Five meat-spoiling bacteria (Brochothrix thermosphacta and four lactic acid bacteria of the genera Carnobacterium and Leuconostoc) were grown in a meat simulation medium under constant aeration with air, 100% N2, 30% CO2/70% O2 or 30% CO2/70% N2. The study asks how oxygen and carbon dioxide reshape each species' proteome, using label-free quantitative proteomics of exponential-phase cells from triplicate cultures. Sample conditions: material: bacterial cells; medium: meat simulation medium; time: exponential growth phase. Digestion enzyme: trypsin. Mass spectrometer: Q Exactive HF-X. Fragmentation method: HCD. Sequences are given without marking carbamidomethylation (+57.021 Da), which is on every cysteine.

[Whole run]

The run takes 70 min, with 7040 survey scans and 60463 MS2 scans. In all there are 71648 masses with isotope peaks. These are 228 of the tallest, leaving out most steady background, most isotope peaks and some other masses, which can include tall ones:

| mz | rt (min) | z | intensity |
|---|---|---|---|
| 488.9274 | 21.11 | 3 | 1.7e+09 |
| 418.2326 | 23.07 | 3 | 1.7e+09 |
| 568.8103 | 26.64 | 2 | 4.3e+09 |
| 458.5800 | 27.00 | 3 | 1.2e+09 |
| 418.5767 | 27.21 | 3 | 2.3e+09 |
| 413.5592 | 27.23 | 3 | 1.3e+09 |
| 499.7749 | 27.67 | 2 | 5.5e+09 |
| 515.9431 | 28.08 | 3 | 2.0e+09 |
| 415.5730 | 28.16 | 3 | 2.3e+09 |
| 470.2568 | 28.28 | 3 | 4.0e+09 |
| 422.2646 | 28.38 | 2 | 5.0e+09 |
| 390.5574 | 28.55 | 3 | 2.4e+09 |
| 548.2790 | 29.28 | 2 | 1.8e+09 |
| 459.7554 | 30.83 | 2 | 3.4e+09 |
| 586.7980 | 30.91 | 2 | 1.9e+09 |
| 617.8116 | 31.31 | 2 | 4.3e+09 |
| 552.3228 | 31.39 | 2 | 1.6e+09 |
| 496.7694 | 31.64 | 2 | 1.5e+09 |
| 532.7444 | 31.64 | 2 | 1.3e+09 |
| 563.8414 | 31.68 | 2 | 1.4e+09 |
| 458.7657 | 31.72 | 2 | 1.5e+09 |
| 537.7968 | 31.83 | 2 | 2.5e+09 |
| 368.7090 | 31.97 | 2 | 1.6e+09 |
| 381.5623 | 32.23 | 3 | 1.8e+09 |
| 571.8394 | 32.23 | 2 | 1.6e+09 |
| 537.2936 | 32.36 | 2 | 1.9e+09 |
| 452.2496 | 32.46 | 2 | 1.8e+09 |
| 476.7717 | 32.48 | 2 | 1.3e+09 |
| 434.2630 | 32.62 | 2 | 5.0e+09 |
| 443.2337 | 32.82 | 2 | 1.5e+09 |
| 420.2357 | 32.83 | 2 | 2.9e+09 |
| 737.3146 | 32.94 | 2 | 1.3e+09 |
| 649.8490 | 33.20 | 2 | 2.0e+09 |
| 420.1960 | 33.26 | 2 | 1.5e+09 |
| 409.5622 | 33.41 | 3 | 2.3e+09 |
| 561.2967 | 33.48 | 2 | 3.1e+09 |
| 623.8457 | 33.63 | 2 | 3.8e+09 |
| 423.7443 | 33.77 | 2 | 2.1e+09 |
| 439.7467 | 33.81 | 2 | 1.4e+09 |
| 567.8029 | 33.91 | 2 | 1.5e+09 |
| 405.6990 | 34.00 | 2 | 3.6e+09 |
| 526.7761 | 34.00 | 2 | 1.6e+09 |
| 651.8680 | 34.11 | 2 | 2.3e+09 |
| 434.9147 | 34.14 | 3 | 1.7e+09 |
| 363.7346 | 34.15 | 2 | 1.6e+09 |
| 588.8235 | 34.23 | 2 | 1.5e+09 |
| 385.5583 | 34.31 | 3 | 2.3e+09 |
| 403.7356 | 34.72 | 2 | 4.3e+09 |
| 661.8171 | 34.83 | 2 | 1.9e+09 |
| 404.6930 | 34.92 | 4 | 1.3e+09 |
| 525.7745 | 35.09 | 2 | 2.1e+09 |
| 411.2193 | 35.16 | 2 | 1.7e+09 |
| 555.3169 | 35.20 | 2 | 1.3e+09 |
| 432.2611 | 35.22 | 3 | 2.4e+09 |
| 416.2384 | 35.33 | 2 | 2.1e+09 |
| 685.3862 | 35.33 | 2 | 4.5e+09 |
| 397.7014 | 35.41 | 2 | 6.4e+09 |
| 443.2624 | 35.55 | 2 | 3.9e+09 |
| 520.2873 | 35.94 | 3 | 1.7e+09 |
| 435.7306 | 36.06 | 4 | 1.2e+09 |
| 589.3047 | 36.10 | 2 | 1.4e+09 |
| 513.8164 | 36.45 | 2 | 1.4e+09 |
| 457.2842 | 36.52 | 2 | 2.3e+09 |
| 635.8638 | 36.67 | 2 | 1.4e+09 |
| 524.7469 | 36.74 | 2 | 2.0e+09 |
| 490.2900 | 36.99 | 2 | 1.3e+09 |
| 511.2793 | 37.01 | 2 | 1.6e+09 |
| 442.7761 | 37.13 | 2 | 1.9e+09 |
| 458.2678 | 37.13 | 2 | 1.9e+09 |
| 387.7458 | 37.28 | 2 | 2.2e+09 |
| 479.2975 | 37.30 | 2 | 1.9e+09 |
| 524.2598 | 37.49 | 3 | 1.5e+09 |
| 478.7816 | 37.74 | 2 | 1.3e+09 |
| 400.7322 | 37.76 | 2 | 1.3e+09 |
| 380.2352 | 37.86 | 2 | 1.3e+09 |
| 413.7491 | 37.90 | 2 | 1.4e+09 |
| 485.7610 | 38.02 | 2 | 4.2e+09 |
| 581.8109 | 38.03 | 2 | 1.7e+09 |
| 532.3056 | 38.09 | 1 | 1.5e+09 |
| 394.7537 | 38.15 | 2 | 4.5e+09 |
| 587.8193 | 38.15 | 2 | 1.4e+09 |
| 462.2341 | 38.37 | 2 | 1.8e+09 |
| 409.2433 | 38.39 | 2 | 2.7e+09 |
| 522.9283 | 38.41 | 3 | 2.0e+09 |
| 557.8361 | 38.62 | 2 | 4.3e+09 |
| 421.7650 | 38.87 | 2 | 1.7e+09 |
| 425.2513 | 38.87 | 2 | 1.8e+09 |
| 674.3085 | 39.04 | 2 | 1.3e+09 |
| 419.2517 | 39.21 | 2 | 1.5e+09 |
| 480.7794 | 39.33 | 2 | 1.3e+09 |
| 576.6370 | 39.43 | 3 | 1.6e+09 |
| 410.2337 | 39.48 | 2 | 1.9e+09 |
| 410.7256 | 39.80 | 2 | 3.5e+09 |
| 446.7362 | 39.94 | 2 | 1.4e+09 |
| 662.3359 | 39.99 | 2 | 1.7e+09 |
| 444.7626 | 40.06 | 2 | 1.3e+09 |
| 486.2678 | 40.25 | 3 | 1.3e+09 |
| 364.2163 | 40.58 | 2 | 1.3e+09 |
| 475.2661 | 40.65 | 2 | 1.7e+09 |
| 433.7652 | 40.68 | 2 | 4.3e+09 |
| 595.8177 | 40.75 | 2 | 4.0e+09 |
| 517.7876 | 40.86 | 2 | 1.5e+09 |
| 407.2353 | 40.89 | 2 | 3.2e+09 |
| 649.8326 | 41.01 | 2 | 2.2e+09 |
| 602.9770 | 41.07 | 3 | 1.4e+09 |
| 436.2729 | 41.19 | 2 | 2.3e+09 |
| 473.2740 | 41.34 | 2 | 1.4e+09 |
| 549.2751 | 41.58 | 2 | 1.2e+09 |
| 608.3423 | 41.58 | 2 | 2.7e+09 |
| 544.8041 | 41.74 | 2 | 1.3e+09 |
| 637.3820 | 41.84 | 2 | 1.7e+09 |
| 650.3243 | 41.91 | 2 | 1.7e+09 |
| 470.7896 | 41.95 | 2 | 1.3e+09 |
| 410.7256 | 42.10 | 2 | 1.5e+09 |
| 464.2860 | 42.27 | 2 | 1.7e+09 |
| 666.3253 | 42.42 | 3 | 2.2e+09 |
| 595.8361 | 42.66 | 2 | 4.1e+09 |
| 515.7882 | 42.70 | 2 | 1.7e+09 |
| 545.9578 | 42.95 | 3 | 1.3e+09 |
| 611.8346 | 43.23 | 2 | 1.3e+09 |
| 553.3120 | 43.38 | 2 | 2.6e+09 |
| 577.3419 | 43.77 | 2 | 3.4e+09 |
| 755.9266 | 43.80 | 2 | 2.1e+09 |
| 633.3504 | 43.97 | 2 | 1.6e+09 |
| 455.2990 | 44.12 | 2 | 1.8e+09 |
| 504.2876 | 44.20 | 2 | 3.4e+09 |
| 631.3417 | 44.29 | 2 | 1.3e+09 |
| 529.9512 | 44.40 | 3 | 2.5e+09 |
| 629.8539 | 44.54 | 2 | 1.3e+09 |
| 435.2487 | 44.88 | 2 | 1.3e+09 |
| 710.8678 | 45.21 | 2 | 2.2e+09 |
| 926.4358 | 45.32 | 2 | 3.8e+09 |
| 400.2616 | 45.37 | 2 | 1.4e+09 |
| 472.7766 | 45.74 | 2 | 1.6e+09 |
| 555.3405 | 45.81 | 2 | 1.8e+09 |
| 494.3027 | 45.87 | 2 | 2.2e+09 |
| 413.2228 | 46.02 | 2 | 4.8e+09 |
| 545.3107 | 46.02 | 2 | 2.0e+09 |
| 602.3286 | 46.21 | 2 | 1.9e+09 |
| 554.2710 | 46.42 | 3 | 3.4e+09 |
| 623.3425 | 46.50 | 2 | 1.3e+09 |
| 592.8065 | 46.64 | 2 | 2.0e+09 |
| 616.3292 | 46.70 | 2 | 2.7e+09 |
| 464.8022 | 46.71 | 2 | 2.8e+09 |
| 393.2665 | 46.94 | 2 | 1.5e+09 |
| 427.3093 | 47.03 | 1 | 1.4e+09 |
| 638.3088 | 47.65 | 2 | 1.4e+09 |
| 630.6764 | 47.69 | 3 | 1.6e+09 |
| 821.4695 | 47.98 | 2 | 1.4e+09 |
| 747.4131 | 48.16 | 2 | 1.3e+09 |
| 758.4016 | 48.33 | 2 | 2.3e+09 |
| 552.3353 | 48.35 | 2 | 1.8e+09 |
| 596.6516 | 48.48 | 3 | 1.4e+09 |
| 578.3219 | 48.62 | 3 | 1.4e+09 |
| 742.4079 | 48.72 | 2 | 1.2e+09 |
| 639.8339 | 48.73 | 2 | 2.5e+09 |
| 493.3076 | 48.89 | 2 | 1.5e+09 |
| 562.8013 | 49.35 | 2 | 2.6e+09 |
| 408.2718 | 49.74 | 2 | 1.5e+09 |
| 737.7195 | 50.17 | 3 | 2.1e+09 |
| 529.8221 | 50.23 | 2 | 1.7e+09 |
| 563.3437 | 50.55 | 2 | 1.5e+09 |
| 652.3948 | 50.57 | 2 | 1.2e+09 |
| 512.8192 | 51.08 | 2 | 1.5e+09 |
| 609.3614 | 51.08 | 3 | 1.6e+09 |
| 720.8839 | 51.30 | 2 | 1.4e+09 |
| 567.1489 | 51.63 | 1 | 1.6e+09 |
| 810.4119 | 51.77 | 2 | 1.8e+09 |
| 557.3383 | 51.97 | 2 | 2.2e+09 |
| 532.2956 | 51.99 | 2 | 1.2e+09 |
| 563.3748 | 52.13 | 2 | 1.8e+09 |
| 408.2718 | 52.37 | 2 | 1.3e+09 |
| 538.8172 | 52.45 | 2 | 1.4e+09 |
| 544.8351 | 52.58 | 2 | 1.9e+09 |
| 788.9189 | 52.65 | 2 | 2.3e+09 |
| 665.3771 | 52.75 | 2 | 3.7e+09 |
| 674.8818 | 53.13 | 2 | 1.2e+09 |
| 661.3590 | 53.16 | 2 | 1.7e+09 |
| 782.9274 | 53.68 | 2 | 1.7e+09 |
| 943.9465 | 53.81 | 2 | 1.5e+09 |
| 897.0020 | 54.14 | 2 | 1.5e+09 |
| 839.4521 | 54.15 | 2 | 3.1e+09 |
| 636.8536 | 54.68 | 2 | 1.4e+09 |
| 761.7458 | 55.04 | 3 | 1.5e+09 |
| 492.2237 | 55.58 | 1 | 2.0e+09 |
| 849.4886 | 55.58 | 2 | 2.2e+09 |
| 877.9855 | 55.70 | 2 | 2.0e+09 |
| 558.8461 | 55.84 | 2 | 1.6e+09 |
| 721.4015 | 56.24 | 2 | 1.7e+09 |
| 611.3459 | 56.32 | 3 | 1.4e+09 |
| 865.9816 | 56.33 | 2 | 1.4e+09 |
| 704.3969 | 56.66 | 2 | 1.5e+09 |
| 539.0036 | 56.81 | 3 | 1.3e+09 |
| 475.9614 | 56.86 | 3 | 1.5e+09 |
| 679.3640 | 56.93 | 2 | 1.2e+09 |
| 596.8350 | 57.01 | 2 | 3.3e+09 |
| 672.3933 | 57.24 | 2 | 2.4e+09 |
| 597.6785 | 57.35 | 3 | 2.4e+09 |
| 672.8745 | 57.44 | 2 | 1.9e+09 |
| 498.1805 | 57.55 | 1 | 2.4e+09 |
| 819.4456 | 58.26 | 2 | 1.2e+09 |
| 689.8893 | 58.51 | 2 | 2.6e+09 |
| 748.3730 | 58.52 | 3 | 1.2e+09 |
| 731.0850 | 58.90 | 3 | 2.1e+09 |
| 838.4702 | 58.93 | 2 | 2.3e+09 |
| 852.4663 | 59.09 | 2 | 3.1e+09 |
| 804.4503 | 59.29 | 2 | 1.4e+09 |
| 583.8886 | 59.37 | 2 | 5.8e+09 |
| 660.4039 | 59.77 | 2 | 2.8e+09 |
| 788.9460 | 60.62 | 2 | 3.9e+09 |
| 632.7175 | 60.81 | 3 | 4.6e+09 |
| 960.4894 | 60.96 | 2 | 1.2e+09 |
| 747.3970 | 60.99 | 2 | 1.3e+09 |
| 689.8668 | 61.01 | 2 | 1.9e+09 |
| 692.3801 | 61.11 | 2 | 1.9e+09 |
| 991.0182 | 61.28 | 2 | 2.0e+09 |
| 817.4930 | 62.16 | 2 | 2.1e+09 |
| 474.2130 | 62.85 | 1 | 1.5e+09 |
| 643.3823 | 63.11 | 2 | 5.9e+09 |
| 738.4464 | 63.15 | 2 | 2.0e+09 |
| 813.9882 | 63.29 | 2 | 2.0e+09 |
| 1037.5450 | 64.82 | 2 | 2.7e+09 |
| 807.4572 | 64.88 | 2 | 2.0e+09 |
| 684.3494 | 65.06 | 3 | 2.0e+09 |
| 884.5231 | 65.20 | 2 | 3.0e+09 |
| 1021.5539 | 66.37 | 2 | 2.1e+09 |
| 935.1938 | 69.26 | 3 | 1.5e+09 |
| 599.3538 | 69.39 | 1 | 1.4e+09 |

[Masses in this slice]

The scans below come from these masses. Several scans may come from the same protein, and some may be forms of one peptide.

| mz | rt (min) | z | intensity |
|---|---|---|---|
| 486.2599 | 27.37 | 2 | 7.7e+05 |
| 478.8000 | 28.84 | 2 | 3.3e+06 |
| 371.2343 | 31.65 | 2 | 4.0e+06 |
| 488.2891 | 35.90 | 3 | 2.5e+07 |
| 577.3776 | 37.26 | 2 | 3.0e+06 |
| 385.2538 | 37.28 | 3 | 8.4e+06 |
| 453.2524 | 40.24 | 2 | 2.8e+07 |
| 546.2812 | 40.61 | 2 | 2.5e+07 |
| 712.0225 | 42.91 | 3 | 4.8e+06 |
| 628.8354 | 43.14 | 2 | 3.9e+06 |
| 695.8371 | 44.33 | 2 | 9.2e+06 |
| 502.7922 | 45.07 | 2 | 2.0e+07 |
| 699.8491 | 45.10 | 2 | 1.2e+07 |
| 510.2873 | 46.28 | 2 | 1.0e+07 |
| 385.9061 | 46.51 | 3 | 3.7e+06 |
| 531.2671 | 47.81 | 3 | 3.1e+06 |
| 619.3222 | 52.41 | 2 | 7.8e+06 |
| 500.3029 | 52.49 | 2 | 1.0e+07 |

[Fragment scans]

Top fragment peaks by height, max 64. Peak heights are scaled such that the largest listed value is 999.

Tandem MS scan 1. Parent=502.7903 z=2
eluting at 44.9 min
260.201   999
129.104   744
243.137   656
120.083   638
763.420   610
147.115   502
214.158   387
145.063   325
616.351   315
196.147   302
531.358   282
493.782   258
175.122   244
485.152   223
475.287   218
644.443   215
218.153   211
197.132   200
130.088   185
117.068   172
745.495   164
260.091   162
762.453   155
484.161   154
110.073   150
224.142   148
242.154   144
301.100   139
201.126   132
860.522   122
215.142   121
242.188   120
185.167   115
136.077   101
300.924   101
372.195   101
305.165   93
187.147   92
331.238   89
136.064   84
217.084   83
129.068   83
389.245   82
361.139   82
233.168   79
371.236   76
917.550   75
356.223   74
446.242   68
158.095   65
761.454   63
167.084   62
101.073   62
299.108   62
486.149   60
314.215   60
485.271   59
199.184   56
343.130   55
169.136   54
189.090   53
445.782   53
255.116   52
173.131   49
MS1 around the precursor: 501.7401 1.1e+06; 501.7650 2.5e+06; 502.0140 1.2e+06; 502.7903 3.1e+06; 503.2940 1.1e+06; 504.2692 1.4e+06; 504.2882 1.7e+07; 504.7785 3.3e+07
Peptide candidates:
1. SGDTLSLIAK (0.99)
Labelled peaks: y1 +K (147.115), y2 +A (218.153), y3 +I (331.238), y5 +SL (531.358), y6 +L (644.443), y7 +T (745.495), y8 +D (860.522), y9 +G (917.550), b2 +SG (145.063), b3 +D (260.091), b4 +T (361.139), y1-H2O (129.104), y1-NH3 (130.088), y2-NH3 (201.126), y3-NH3 (314.215), b4-H2O (343.130), a2 (117.068), prec-H2O++ (493.782)

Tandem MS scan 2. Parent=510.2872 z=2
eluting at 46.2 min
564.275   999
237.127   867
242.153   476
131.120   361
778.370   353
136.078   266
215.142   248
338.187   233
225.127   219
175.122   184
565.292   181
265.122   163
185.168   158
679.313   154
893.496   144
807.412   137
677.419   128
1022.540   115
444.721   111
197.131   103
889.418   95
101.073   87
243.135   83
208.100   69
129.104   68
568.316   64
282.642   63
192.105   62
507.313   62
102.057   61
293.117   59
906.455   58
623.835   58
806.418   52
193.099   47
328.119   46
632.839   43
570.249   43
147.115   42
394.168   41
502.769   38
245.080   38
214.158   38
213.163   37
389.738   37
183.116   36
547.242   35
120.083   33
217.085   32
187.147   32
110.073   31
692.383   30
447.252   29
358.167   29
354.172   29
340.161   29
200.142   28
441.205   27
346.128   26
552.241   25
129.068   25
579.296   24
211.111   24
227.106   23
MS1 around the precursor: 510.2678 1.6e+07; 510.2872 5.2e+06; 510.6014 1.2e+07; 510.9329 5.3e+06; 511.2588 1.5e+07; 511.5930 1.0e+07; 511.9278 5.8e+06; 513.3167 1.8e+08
Peptide candidates:
1. LVDIQFER (0.90)
Labelled peaks: y1 +R (175.122), y4 +QFE (579.296), y5 +I (692.383), y6 +D (807.412), b2 +LV (213.163), a2 (185.168), immonium Q (101.073), immonium E (102.057), immonium F (120.083)
Looks chimeric with: TYELEDTIGGFKR (3+), giving b2 (265.122), b3 (394.168), y4 (507.313), y6 (677.419), y8 (893.496), y9 (1022.540)

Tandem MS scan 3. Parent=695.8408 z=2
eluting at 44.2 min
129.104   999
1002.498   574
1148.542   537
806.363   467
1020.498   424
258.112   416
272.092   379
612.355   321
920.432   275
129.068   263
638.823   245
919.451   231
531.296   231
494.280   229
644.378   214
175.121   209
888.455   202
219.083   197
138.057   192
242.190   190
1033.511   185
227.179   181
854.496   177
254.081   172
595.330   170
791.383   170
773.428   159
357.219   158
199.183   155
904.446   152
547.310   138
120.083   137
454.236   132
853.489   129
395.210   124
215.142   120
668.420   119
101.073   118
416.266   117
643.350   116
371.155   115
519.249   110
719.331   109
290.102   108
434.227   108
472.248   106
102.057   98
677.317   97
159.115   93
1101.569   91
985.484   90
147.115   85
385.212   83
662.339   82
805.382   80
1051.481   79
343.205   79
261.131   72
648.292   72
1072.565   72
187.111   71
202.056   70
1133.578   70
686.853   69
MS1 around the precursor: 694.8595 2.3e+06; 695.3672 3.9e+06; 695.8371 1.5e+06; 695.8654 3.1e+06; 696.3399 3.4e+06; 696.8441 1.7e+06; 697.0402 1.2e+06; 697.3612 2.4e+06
Peptide candidates:
1. DSSVNDEIDQLR (0.90)
Labelled peaks: y1 +R (175.121), y3 +QL (416.266), y4 +D (531.296), y5 +I (644.378), y6 +E (773.428), y7 +D (888.455), y8 +N (1002.498), y9 +V (1101.569), b3 +DSS (290.102), b3-H2O (272.092), immonium Q (101.073), immonium E (102.057)
Looks chimeric with: LKDLEEDIMQR (2+), giving b2 (242.190), b3 (357.219), y3 (434.227), y4 (547.310), y5 (662.339), y6 (791.383), y7 (920.432), y8 (1033.511), y9 (1148.542)

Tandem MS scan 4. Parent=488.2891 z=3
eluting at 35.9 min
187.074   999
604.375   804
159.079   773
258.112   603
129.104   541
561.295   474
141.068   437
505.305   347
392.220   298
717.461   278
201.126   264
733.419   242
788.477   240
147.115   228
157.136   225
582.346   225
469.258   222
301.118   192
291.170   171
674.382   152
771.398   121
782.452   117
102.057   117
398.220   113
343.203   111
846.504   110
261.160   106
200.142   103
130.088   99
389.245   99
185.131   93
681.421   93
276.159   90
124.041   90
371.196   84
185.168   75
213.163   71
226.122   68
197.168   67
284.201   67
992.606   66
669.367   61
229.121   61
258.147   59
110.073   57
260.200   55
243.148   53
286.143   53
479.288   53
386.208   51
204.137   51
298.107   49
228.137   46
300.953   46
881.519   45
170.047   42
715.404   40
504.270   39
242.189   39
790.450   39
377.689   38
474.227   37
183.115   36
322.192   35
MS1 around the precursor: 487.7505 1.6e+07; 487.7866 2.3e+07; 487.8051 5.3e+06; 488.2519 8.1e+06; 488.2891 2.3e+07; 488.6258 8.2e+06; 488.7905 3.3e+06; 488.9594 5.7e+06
Peptide candidates:
1. DLNKPTLVIAHNK (0.99)
Labelled peaks: y1 +K (147.115), y2 +N (261.160), y3 +H (398.220), y4 +A (469.258), y5 +I (582.346), y6 +V (681.421), y9 +PTL (992.606), b2 +DL (229.121), b6 (669.367), b7 +L (782.452), b8 +V (881.519), y1-H2O (129.104), y1-NH3 (130.088), y2-H2O (243.148), a2 (201.126), immonium H (110.073)

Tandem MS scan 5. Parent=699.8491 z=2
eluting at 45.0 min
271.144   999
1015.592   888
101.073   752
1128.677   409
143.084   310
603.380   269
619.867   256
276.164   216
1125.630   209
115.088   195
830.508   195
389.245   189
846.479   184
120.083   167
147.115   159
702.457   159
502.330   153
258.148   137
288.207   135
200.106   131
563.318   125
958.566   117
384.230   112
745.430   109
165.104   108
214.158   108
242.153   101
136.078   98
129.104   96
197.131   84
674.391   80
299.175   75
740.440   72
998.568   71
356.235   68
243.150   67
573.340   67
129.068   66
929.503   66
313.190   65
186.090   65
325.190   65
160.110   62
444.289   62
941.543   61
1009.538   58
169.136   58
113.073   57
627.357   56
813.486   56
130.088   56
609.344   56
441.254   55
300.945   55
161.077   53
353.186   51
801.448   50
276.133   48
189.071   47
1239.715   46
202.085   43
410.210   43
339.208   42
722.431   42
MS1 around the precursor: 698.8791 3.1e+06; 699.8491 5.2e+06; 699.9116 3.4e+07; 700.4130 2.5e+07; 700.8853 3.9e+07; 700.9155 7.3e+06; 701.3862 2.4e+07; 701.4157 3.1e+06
Peptide candidates:
1. GMSNYTATGIDLR (0.90)
Labelled peaks: y2 +LR (288.207), y5 +GID (573.340), y6 +T (674.391), y7 +A (745.430), y8 +T (846.479), y9 +Y (1009.538), b2 +GM (189.071), a2 (161.077), immonium Y (136.078)
Looks chimeric with: AAQLGQQVTLIEK (2+), giving b2 (143.084), y1 (147.115), b3 (271.144), b4 (384.230), y3 (389.245), y4 (502.330), y5 (603.380), y7 (830.508), y8 (958.566), y9 (1015.592), y10 (1128.677)

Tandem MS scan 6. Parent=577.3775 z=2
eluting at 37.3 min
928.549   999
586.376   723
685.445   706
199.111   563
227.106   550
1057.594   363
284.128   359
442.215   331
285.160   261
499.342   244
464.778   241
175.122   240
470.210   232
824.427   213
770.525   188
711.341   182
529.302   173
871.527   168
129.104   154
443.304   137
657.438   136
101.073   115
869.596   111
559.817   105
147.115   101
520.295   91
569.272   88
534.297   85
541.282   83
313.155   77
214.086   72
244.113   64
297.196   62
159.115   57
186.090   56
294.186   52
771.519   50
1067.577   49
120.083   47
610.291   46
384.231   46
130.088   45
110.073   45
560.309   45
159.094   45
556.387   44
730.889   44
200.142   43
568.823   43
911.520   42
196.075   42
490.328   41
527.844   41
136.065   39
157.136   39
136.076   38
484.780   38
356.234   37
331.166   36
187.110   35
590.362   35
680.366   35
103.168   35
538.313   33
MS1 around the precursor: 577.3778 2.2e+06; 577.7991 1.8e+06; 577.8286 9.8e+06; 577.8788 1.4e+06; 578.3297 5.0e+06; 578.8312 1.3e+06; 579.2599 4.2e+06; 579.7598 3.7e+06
Peptide candidates:
1. VGQVLTLPAKK (0.90)
Labelled peaks: y1 +K (147.115), y4 +PAK (443.304), y5 +L (556.387), y6 +T (657.438), y7 +L (770.525), y8 +V (869.596), y10++ +GQ (527.844), b3 +VGQ (285.160), b4 +V (384.231), y1-NH3 (130.088), y9-H2O++ (490.328), a2 (129.104), a4 (356.234), immonium Q (101.073)
Looks chimeric with: GSSVITNSDFK (2+), giving y2 (294.186), b4 (331.166), y5 (610.291), y6 (711.341), y7 (824.427)

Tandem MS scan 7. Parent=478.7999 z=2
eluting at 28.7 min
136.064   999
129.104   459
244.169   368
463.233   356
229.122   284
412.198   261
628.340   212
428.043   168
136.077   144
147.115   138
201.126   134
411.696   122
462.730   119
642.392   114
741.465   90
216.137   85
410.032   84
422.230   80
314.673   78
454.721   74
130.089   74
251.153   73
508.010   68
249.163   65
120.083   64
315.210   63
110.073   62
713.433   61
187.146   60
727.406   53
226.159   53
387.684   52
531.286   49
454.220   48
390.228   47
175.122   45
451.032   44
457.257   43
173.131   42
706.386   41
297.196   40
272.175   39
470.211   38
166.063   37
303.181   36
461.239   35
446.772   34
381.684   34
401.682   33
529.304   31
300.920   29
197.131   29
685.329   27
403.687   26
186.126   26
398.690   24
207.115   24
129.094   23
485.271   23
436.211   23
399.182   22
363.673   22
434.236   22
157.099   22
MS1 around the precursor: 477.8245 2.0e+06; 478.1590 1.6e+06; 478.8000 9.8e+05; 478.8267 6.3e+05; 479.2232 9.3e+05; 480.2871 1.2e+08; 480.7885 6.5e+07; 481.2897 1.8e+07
Peptide candidates:
1. SKVIAVDPK (0.99)
Labelled peaks: y1 +K (147.115), y2 +P (244.169), y5 +AVD (529.304), y6 +I (642.392), y7 +V (741.465), b2 +SK (216.137), b3 +V (315.210), b7 (713.433), y1-H2O (129.104), y1-NH3 (130.089), y2-H2O (226.159), b3-H2O (297.196)

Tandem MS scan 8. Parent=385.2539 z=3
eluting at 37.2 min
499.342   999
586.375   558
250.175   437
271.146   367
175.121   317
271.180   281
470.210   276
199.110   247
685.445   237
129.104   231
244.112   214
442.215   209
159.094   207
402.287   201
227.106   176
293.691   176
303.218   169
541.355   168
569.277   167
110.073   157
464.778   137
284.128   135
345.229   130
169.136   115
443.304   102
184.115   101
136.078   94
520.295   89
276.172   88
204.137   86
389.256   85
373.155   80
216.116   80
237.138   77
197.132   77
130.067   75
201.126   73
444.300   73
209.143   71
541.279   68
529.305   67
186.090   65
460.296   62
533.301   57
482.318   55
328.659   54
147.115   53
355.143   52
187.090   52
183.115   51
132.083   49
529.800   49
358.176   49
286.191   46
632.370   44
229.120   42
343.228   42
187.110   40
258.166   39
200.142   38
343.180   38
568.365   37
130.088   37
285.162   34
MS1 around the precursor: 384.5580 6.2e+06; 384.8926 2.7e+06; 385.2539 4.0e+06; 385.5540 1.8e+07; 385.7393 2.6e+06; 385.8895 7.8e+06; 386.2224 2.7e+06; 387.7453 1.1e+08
Peptide candidates:
1. VGQVLTLPAKK (0.60)
2. something unlisted (0.40)
Labelled peaks: y1 +K (147.115), y4 +PAK (443.304), y1-NH3 (130.088), a2 (129.104)

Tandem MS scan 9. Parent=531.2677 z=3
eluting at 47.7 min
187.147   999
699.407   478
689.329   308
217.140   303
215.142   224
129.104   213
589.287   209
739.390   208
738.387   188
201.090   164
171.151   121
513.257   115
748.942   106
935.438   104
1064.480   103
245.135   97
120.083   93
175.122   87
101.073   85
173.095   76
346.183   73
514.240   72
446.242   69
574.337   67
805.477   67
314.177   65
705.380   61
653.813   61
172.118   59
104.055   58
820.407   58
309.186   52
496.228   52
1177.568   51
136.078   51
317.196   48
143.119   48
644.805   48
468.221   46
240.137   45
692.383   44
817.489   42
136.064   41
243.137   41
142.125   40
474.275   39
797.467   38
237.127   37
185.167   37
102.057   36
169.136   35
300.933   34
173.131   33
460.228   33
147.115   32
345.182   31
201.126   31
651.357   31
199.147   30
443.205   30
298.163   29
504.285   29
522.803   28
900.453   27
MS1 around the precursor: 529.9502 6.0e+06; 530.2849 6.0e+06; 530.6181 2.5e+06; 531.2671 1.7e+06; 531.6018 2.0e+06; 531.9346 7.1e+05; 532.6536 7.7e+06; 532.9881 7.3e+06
Peptide candidates:
1. TIAELEDDMKEAAR (0.99)
Labelled peaks: y1 +R (175.122), y3 +AA (317.196), y4 +E (446.242), y5 +K (574.337), y6 +M (705.380), y7 +D (820.407), y8 +D (935.438), y8++ (468.221), y9 +E (1064.480), y10 +L (1177.568), y10++ (589.287), y11++ +E (653.813), y12++ +A (689.329), b2 +TI (215.142), y11-H2O++ (644.805), a2 (187.147), AE-CO internal (173.095), AE internal (201.090), EL internal (243.137), IAE internal (314.177), MKEA internal (460.228), immonium E (102.057), immonium M (104.055)

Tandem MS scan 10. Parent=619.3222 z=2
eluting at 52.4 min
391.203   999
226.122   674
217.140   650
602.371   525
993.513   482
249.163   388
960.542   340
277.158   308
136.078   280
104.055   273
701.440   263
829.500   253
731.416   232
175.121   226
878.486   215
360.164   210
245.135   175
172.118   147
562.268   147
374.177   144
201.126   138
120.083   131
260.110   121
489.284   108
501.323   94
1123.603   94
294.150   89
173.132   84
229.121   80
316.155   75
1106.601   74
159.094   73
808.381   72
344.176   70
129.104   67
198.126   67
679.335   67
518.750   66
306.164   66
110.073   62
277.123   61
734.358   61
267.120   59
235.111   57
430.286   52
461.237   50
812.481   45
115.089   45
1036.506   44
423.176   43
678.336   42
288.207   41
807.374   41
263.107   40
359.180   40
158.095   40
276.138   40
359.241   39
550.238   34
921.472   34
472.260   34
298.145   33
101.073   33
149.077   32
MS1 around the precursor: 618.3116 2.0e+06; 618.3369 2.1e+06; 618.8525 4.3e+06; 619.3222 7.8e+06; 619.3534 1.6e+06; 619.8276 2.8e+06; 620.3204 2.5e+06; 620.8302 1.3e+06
Peptide candidates:
1. MLDFETAAAIR (0.90)
Labelled peaks: y1 +R (175.121), y2 +I (288.207), y4 +AA (430.286), y5 +A (501.323), y6 +T (602.371), y7 +E (731.416), y8 +F (878.486), y9 +D (993.513), y10 +L (1106.601), b2 +ML (245.135), b3 +D (360.164), y1-NH3 (158.095), a2 (217.140), immonium M (104.055), immonium F (120.083)
Looks chimeric with: IYMQVINSLR (2+), giving b2 (277.158), y4 (489.284), y6 (701.440), y7 (829.500), y8 (960.542), y9 (1123.603)

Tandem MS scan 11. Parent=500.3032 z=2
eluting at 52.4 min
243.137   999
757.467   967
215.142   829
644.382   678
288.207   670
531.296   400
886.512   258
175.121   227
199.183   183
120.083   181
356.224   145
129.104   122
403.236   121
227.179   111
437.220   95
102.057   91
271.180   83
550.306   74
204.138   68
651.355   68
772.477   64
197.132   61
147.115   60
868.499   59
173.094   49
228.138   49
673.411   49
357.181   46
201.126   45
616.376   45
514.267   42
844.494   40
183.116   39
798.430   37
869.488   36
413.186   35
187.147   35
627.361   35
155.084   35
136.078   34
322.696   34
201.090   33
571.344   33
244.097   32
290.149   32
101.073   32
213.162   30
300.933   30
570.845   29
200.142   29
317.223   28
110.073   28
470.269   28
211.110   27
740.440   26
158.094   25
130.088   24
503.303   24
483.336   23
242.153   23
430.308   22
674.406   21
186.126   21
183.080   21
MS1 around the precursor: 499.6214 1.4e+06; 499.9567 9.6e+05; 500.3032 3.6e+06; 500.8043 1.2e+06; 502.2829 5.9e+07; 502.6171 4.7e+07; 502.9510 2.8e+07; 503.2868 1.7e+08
Peptide candidates:
1. LEILQDLR (0.99)
Labelled peaks: y1 +R (175.121), y2 +L (288.207), y3 +D (403.236), y4 +Q (531.296), y5 +L (644.382), y5++ (322.696), y6 +I (757.467), y7 +E (886.512), b2 +LE (243.137), b3 +I (356.224), y1-NH3 (158.094), y2-NH3 (271.180), y4-NH3 (514.267), y5-NH3 (627.361), y6-NH3 (740.440), y7-H2O (868.499), y7-NH3 (869.488), a2 (215.142), IL-CO internal (199.183), IL internal (227.179), LQ internal (242.153), QD internal (244.097), LQD internal (357.181), ILQD internal (470.269), immonium Q (101.073), immonium E (102.057)

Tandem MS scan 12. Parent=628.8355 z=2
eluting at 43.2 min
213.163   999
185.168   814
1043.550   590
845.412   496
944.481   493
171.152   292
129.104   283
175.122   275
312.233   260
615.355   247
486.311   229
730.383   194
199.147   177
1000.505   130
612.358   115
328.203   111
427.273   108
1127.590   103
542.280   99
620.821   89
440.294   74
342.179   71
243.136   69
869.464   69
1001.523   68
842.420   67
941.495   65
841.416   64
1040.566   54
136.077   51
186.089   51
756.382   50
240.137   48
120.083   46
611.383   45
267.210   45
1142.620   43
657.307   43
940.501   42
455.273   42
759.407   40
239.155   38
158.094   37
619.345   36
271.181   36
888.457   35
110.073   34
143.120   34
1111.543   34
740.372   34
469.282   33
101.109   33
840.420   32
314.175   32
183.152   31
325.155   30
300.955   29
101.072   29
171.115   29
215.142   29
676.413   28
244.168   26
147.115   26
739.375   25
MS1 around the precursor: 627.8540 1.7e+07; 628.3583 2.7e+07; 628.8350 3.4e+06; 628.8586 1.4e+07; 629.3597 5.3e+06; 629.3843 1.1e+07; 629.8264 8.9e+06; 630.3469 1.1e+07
Peptide candidates:
1. KQMLVDYGFR (0.90)
Labelled peaks: y1 +R (175.122), y4 +YGF (542.280), y5 +D (657.307), y6 +V (756.382), y7 +L (869.464), y8 +M (1000.505), y1-NH3 (158.094), y9-NH3 (1111.543), b2-H2O (239.155), b2-NH3 (240.137), a1 (101.109), immonium Q (101.072), immonium F (120.083), immonium Y (136.077)
Looks chimeric with: IVVVDDEPITR (2+), giving b2 (213.163), b3 (312.233), y4 (486.311), y5 (615.355), y6 (730.383), y7 (845.412), y8 (944.481), y9 (1043.550), y10 (1142.620)

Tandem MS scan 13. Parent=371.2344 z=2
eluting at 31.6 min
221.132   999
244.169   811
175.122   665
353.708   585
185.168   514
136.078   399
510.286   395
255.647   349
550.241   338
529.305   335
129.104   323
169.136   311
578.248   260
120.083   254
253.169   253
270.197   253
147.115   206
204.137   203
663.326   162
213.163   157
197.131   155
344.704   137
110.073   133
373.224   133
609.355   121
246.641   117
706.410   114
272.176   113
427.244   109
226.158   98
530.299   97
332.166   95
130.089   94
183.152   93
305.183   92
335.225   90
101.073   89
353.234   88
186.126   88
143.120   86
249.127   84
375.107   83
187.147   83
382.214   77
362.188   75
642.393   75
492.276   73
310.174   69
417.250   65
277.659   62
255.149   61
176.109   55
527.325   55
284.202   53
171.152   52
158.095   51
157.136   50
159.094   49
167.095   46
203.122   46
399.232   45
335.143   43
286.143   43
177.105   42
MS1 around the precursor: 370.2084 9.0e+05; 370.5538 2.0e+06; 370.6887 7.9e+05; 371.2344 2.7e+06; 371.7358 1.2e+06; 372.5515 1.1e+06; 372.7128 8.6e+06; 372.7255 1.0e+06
Compared with scan 7, this peptide measures about 215.13 Da lighter. Shared peaks include scan 7's y1, y2, y5 and y6.
Peptide candidates:
1. VIAVDPK (0.95)
Labelled peaks: y1 +K (147.115), y2 +P (244.169), y5 +AVD (529.305), y6 +I (642.393), b2 +VI (213.163), b3 +A (284.202), y1-H2O (129.104), y1-NH3 (130.089), y2-H2O (226.158), a2 (185.168)

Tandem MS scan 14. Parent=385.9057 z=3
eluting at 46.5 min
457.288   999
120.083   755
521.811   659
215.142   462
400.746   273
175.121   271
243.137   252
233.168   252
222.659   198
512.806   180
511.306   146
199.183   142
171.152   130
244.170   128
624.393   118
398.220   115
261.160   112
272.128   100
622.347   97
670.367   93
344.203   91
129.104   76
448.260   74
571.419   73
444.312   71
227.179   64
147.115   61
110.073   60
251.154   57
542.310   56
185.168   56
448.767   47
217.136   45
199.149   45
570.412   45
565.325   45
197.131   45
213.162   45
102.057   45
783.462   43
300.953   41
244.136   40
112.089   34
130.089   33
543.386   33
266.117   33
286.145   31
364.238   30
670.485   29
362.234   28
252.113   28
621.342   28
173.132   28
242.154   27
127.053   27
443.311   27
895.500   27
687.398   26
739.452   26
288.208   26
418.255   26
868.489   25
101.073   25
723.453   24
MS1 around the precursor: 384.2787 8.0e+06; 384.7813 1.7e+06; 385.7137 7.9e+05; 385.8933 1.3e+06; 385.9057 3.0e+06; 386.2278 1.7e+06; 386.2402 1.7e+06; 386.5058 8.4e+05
Compared with scan 11, this peptide measures about 156.10 Da heavier. The peaks in common include scan 11's b2 and y1. Moved by the same mass, divided by the ion's charge: that scan's y2 to 444.312 (y3 here), y4 to 687.398 (y5 here), y5++ to 400.746 (y6++ here).
Peptide candidates:
1. LEILQDLRR (0.99)
Labelled peaks: y1 +R (175.121), y3 +LR (444.312), y3++ (222.659), y5 +QD (687.398), y5++ (344.203), y6++ +L (400.746), y7++ +I (457.288), y8++ +E (521.811), b2 +LE (243.137), y4-NH3 (542.310), y5-NH3 (670.367), y6-NH3 (783.462), y8-H2O++ (512.806), a2 (215.142), IL-CO internal (199.183), IL internal (227.179), LQ internal (242.154), immonium Q (101.073), immonium E (102.057), immonium R-NH3 (112.089)

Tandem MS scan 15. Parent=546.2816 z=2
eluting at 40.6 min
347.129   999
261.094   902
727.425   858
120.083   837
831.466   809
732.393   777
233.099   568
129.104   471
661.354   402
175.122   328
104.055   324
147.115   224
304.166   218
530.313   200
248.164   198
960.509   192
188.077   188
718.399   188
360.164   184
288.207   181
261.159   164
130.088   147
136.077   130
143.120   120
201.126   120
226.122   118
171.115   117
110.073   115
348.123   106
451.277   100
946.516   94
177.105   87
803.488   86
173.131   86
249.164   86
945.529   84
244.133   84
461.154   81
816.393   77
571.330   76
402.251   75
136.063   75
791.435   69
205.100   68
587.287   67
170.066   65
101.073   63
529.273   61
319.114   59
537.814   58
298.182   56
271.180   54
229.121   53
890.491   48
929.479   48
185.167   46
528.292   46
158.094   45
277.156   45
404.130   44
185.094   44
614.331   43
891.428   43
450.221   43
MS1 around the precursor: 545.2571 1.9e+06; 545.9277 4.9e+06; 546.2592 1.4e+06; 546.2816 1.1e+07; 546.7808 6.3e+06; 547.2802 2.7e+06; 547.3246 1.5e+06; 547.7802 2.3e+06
Peptide candidates:
1. MEVAMQNIR (0.90)
Labelled peaks: y1 +R (175.122), y2 +I (288.207), y3 +N (402.251), y4 +Q (530.313), y5 +M (661.354), y6 +A (732.393), y7 +V (831.466), y8 +E (960.509), b2 +ME (261.094), b3 +V (360.164), y1-NH3 (158.094), y2-NH3 (271.180), a2 (233.099), VA-CO internal (143.120), VA internal (171.115), EV-CO internal (201.126), EV internal (229.121), immonium Q (101.073), immonium M (104.055)

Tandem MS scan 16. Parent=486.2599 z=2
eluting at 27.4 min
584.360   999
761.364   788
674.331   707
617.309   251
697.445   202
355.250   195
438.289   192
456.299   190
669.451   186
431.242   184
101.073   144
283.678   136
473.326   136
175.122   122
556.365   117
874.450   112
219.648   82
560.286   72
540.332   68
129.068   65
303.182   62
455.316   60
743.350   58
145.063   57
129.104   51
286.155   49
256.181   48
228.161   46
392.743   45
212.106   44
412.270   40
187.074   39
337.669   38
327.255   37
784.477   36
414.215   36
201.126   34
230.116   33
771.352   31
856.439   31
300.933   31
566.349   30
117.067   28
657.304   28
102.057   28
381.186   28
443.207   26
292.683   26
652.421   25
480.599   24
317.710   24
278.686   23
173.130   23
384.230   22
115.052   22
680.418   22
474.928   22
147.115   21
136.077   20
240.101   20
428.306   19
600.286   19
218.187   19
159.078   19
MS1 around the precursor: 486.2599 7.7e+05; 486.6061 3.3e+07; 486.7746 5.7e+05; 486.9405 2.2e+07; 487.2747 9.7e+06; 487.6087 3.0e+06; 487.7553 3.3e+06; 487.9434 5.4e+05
Peptide candidates: no confident match

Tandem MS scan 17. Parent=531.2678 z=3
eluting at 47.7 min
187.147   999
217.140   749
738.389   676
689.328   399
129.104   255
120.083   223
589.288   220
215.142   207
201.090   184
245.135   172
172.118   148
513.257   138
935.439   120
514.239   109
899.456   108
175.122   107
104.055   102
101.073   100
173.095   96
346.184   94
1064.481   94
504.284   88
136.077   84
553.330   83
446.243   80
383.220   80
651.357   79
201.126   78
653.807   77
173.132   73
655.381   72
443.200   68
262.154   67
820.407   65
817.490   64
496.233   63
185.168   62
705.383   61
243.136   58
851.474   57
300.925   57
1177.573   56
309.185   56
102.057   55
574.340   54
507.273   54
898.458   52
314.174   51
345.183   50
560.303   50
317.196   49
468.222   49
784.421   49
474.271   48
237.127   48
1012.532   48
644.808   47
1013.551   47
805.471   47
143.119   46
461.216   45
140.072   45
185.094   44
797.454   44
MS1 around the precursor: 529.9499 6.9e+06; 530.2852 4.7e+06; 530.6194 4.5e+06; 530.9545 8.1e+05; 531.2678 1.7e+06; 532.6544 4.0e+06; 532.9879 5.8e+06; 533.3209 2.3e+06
Same precursor as scan 9 and at about the same time. Recurring here: scan 9's y7, y8, y8++, y9, y10, y10++, y11++ and y12++.
Peptide candidates:
1. TIAELEDDMKEAAR (0.99)
Labelled peaks: y1 +R (175.122), y3 +AA (317.196), y4 +E (446.243), y5 +K (574.340), y6 +M (705.383), y7 +D (820.407), y8 +D (935.439), y8++ (468.222), y9 +E (1064.481), y10 +L (1177.573), y10++ (589.288), y11++ +E (653.807), y12++ +A (689.328), b2 +TI (215.142), y11-H2O++ (644.808), a2 (187.147), IAE internal (314.174), immonium E (102.057), immonium M (104.055)

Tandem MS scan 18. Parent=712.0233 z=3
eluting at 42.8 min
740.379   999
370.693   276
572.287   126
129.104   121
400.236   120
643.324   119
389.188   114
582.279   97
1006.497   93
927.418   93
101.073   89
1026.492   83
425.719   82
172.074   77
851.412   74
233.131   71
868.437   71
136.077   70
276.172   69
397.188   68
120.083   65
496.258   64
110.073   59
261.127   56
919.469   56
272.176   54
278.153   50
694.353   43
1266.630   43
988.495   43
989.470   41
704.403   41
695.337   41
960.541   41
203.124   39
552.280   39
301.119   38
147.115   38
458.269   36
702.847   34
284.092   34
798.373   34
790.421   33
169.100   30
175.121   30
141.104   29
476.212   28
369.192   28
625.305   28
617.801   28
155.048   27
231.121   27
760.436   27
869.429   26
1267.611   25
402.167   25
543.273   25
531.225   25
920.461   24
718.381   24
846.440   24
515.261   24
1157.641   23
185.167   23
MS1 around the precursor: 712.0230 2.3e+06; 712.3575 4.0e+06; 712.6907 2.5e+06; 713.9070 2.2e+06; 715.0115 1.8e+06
Peptide candidates:
1. GNETFKLESPYQPAGDQPR (0.99)
Labelled peaks: y1 +R (175.121), y2 +P (272.176), y3 +Q (400.236), y4 +D (515.261), y5 +G (572.287), y6 +A (643.324), y7 +P (740.379), y7++ (370.693), y8 +Q (868.437), b2 +GN (172.074), b3 +E (301.119), b4 +T (402.167), b7 +FKL (790.421), b8 +E (919.469), b9 +S (1006.497), b10++ +P (552.280), b11 +Y (1266.630), y8-NH3 (851.412), y8-H2O++ (425.719), b2-NH3 (155.048), b3-NH3 (284.092), b5-H2O (531.225), b9-H2O (988.495), b9-NH3 (989.470), b10-H2O++ (543.273), PA-CO internal (141.104), PA internal (169.100), PY-CO internal (233.131), PY internal (261.127), PYQ internal (389.188), KLES internal (458.269), immonium Q (101.073), immonium F (120.083), immonium Y (136.077)

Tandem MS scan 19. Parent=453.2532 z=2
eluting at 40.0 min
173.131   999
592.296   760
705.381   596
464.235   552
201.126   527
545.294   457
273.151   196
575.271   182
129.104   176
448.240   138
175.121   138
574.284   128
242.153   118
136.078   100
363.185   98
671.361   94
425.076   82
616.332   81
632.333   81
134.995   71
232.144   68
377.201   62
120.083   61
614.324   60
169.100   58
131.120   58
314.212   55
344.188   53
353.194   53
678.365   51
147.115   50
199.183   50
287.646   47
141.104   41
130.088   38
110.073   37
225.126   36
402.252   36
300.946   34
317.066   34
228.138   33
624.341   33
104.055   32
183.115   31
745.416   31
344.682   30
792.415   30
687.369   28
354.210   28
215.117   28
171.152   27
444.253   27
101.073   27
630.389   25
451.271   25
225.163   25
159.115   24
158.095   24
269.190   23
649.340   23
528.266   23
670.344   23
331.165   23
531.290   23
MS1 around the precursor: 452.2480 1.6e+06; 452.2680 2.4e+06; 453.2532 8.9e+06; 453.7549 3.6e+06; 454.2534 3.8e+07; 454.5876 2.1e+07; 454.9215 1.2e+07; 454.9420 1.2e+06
Peptide candidates:
1. SLIQTMGR (0.98)
Labelled peaks: y1 +R (175.121), y2 +G (232.144), y3 +M (363.185), y4 +T (464.235), y5 +Q (592.296), y6 +I (705.381), y6++ (353.194), b2 +SL (201.126), b3 +I (314.212), y1-NH3 (158.095), y2-NH3 (215.117), y5-H2O (574.284), y5-NH3 (575.271), y5-H2O++ (287.646), y6-H2O (687.369), y6-H2O++ (344.188), y6-NH3++ (344.682), b2-H2O (183.115), a2 (173.131), prec-H2O++ (444.253), IQ internal (242.153), immonium Q (101.073), immonium M (104.055)

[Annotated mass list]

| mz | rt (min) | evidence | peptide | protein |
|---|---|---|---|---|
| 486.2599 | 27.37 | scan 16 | unassigned | - |
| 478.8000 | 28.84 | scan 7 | SKVIAVDPK | LysM domain-containing protein (A0A1D2LCL3) |
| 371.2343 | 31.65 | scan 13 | VIAVDPK | LysM domain-containing protein (A0A1D2LCL3) |
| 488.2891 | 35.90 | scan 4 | DLNKPTLVIAHNK | uvrB |
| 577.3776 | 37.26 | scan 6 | VGQVLTLPAKK | LysM domain-containing protein (A0A1D2LCL3) |
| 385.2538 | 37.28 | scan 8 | VGQVLTLPAKK (uncertain) | LysM domain-containing protein (A0A1D2LCL3), if the peptide is right |
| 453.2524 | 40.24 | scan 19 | SLIQTMGR | uvrB |
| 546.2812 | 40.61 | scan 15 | MEVAMQNIR | uvrB |
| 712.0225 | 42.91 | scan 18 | GNETFKLESPYQPAGDQPR | uvrB |
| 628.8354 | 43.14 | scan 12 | KQMLVDYGFR | uvrB |
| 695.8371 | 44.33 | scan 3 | DSSVNDEIDQLR | uvrB |
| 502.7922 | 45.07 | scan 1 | SGDTLSLIAK | LysM domain-containing protein (A0A1D2LCL3) |
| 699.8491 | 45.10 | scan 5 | GMSNYTATGIDLR | LysM domain-containing protein (A0A1D2LCL3) |
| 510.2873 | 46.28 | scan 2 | LVDIQFER | uvrB |
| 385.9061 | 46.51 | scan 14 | LEILQDLRR | uvrB |
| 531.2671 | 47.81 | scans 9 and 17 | TIAELEDDMKEAAR | uvrB |
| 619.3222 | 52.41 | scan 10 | MLDFETAAAIR | uvrB |
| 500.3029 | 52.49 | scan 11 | LEILQDLR | uvrB |

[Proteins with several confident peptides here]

- Scans 1, 5, 6, 7 and 13: 5 peptides of LysM domain-containing protein (CNY62_11340, A0A1D2LCL3). These scans cover residues 41-50, 73-83, 137-149 and 152-160 of its 214 residues. Scan 8 may belong here too.
- Scans 2, 3, 4, 9, 10, 11, 12, 14, 15, 17, 18 and 19: 11 peptides of UvrABC system protein B (uvrB, A0A1D2LJC5). These scans cover residues 2-20, 56-68, 113-124, 177-184, 257-265, 359-368, 486-494, 534-541 and 616-640 of its 653 residues.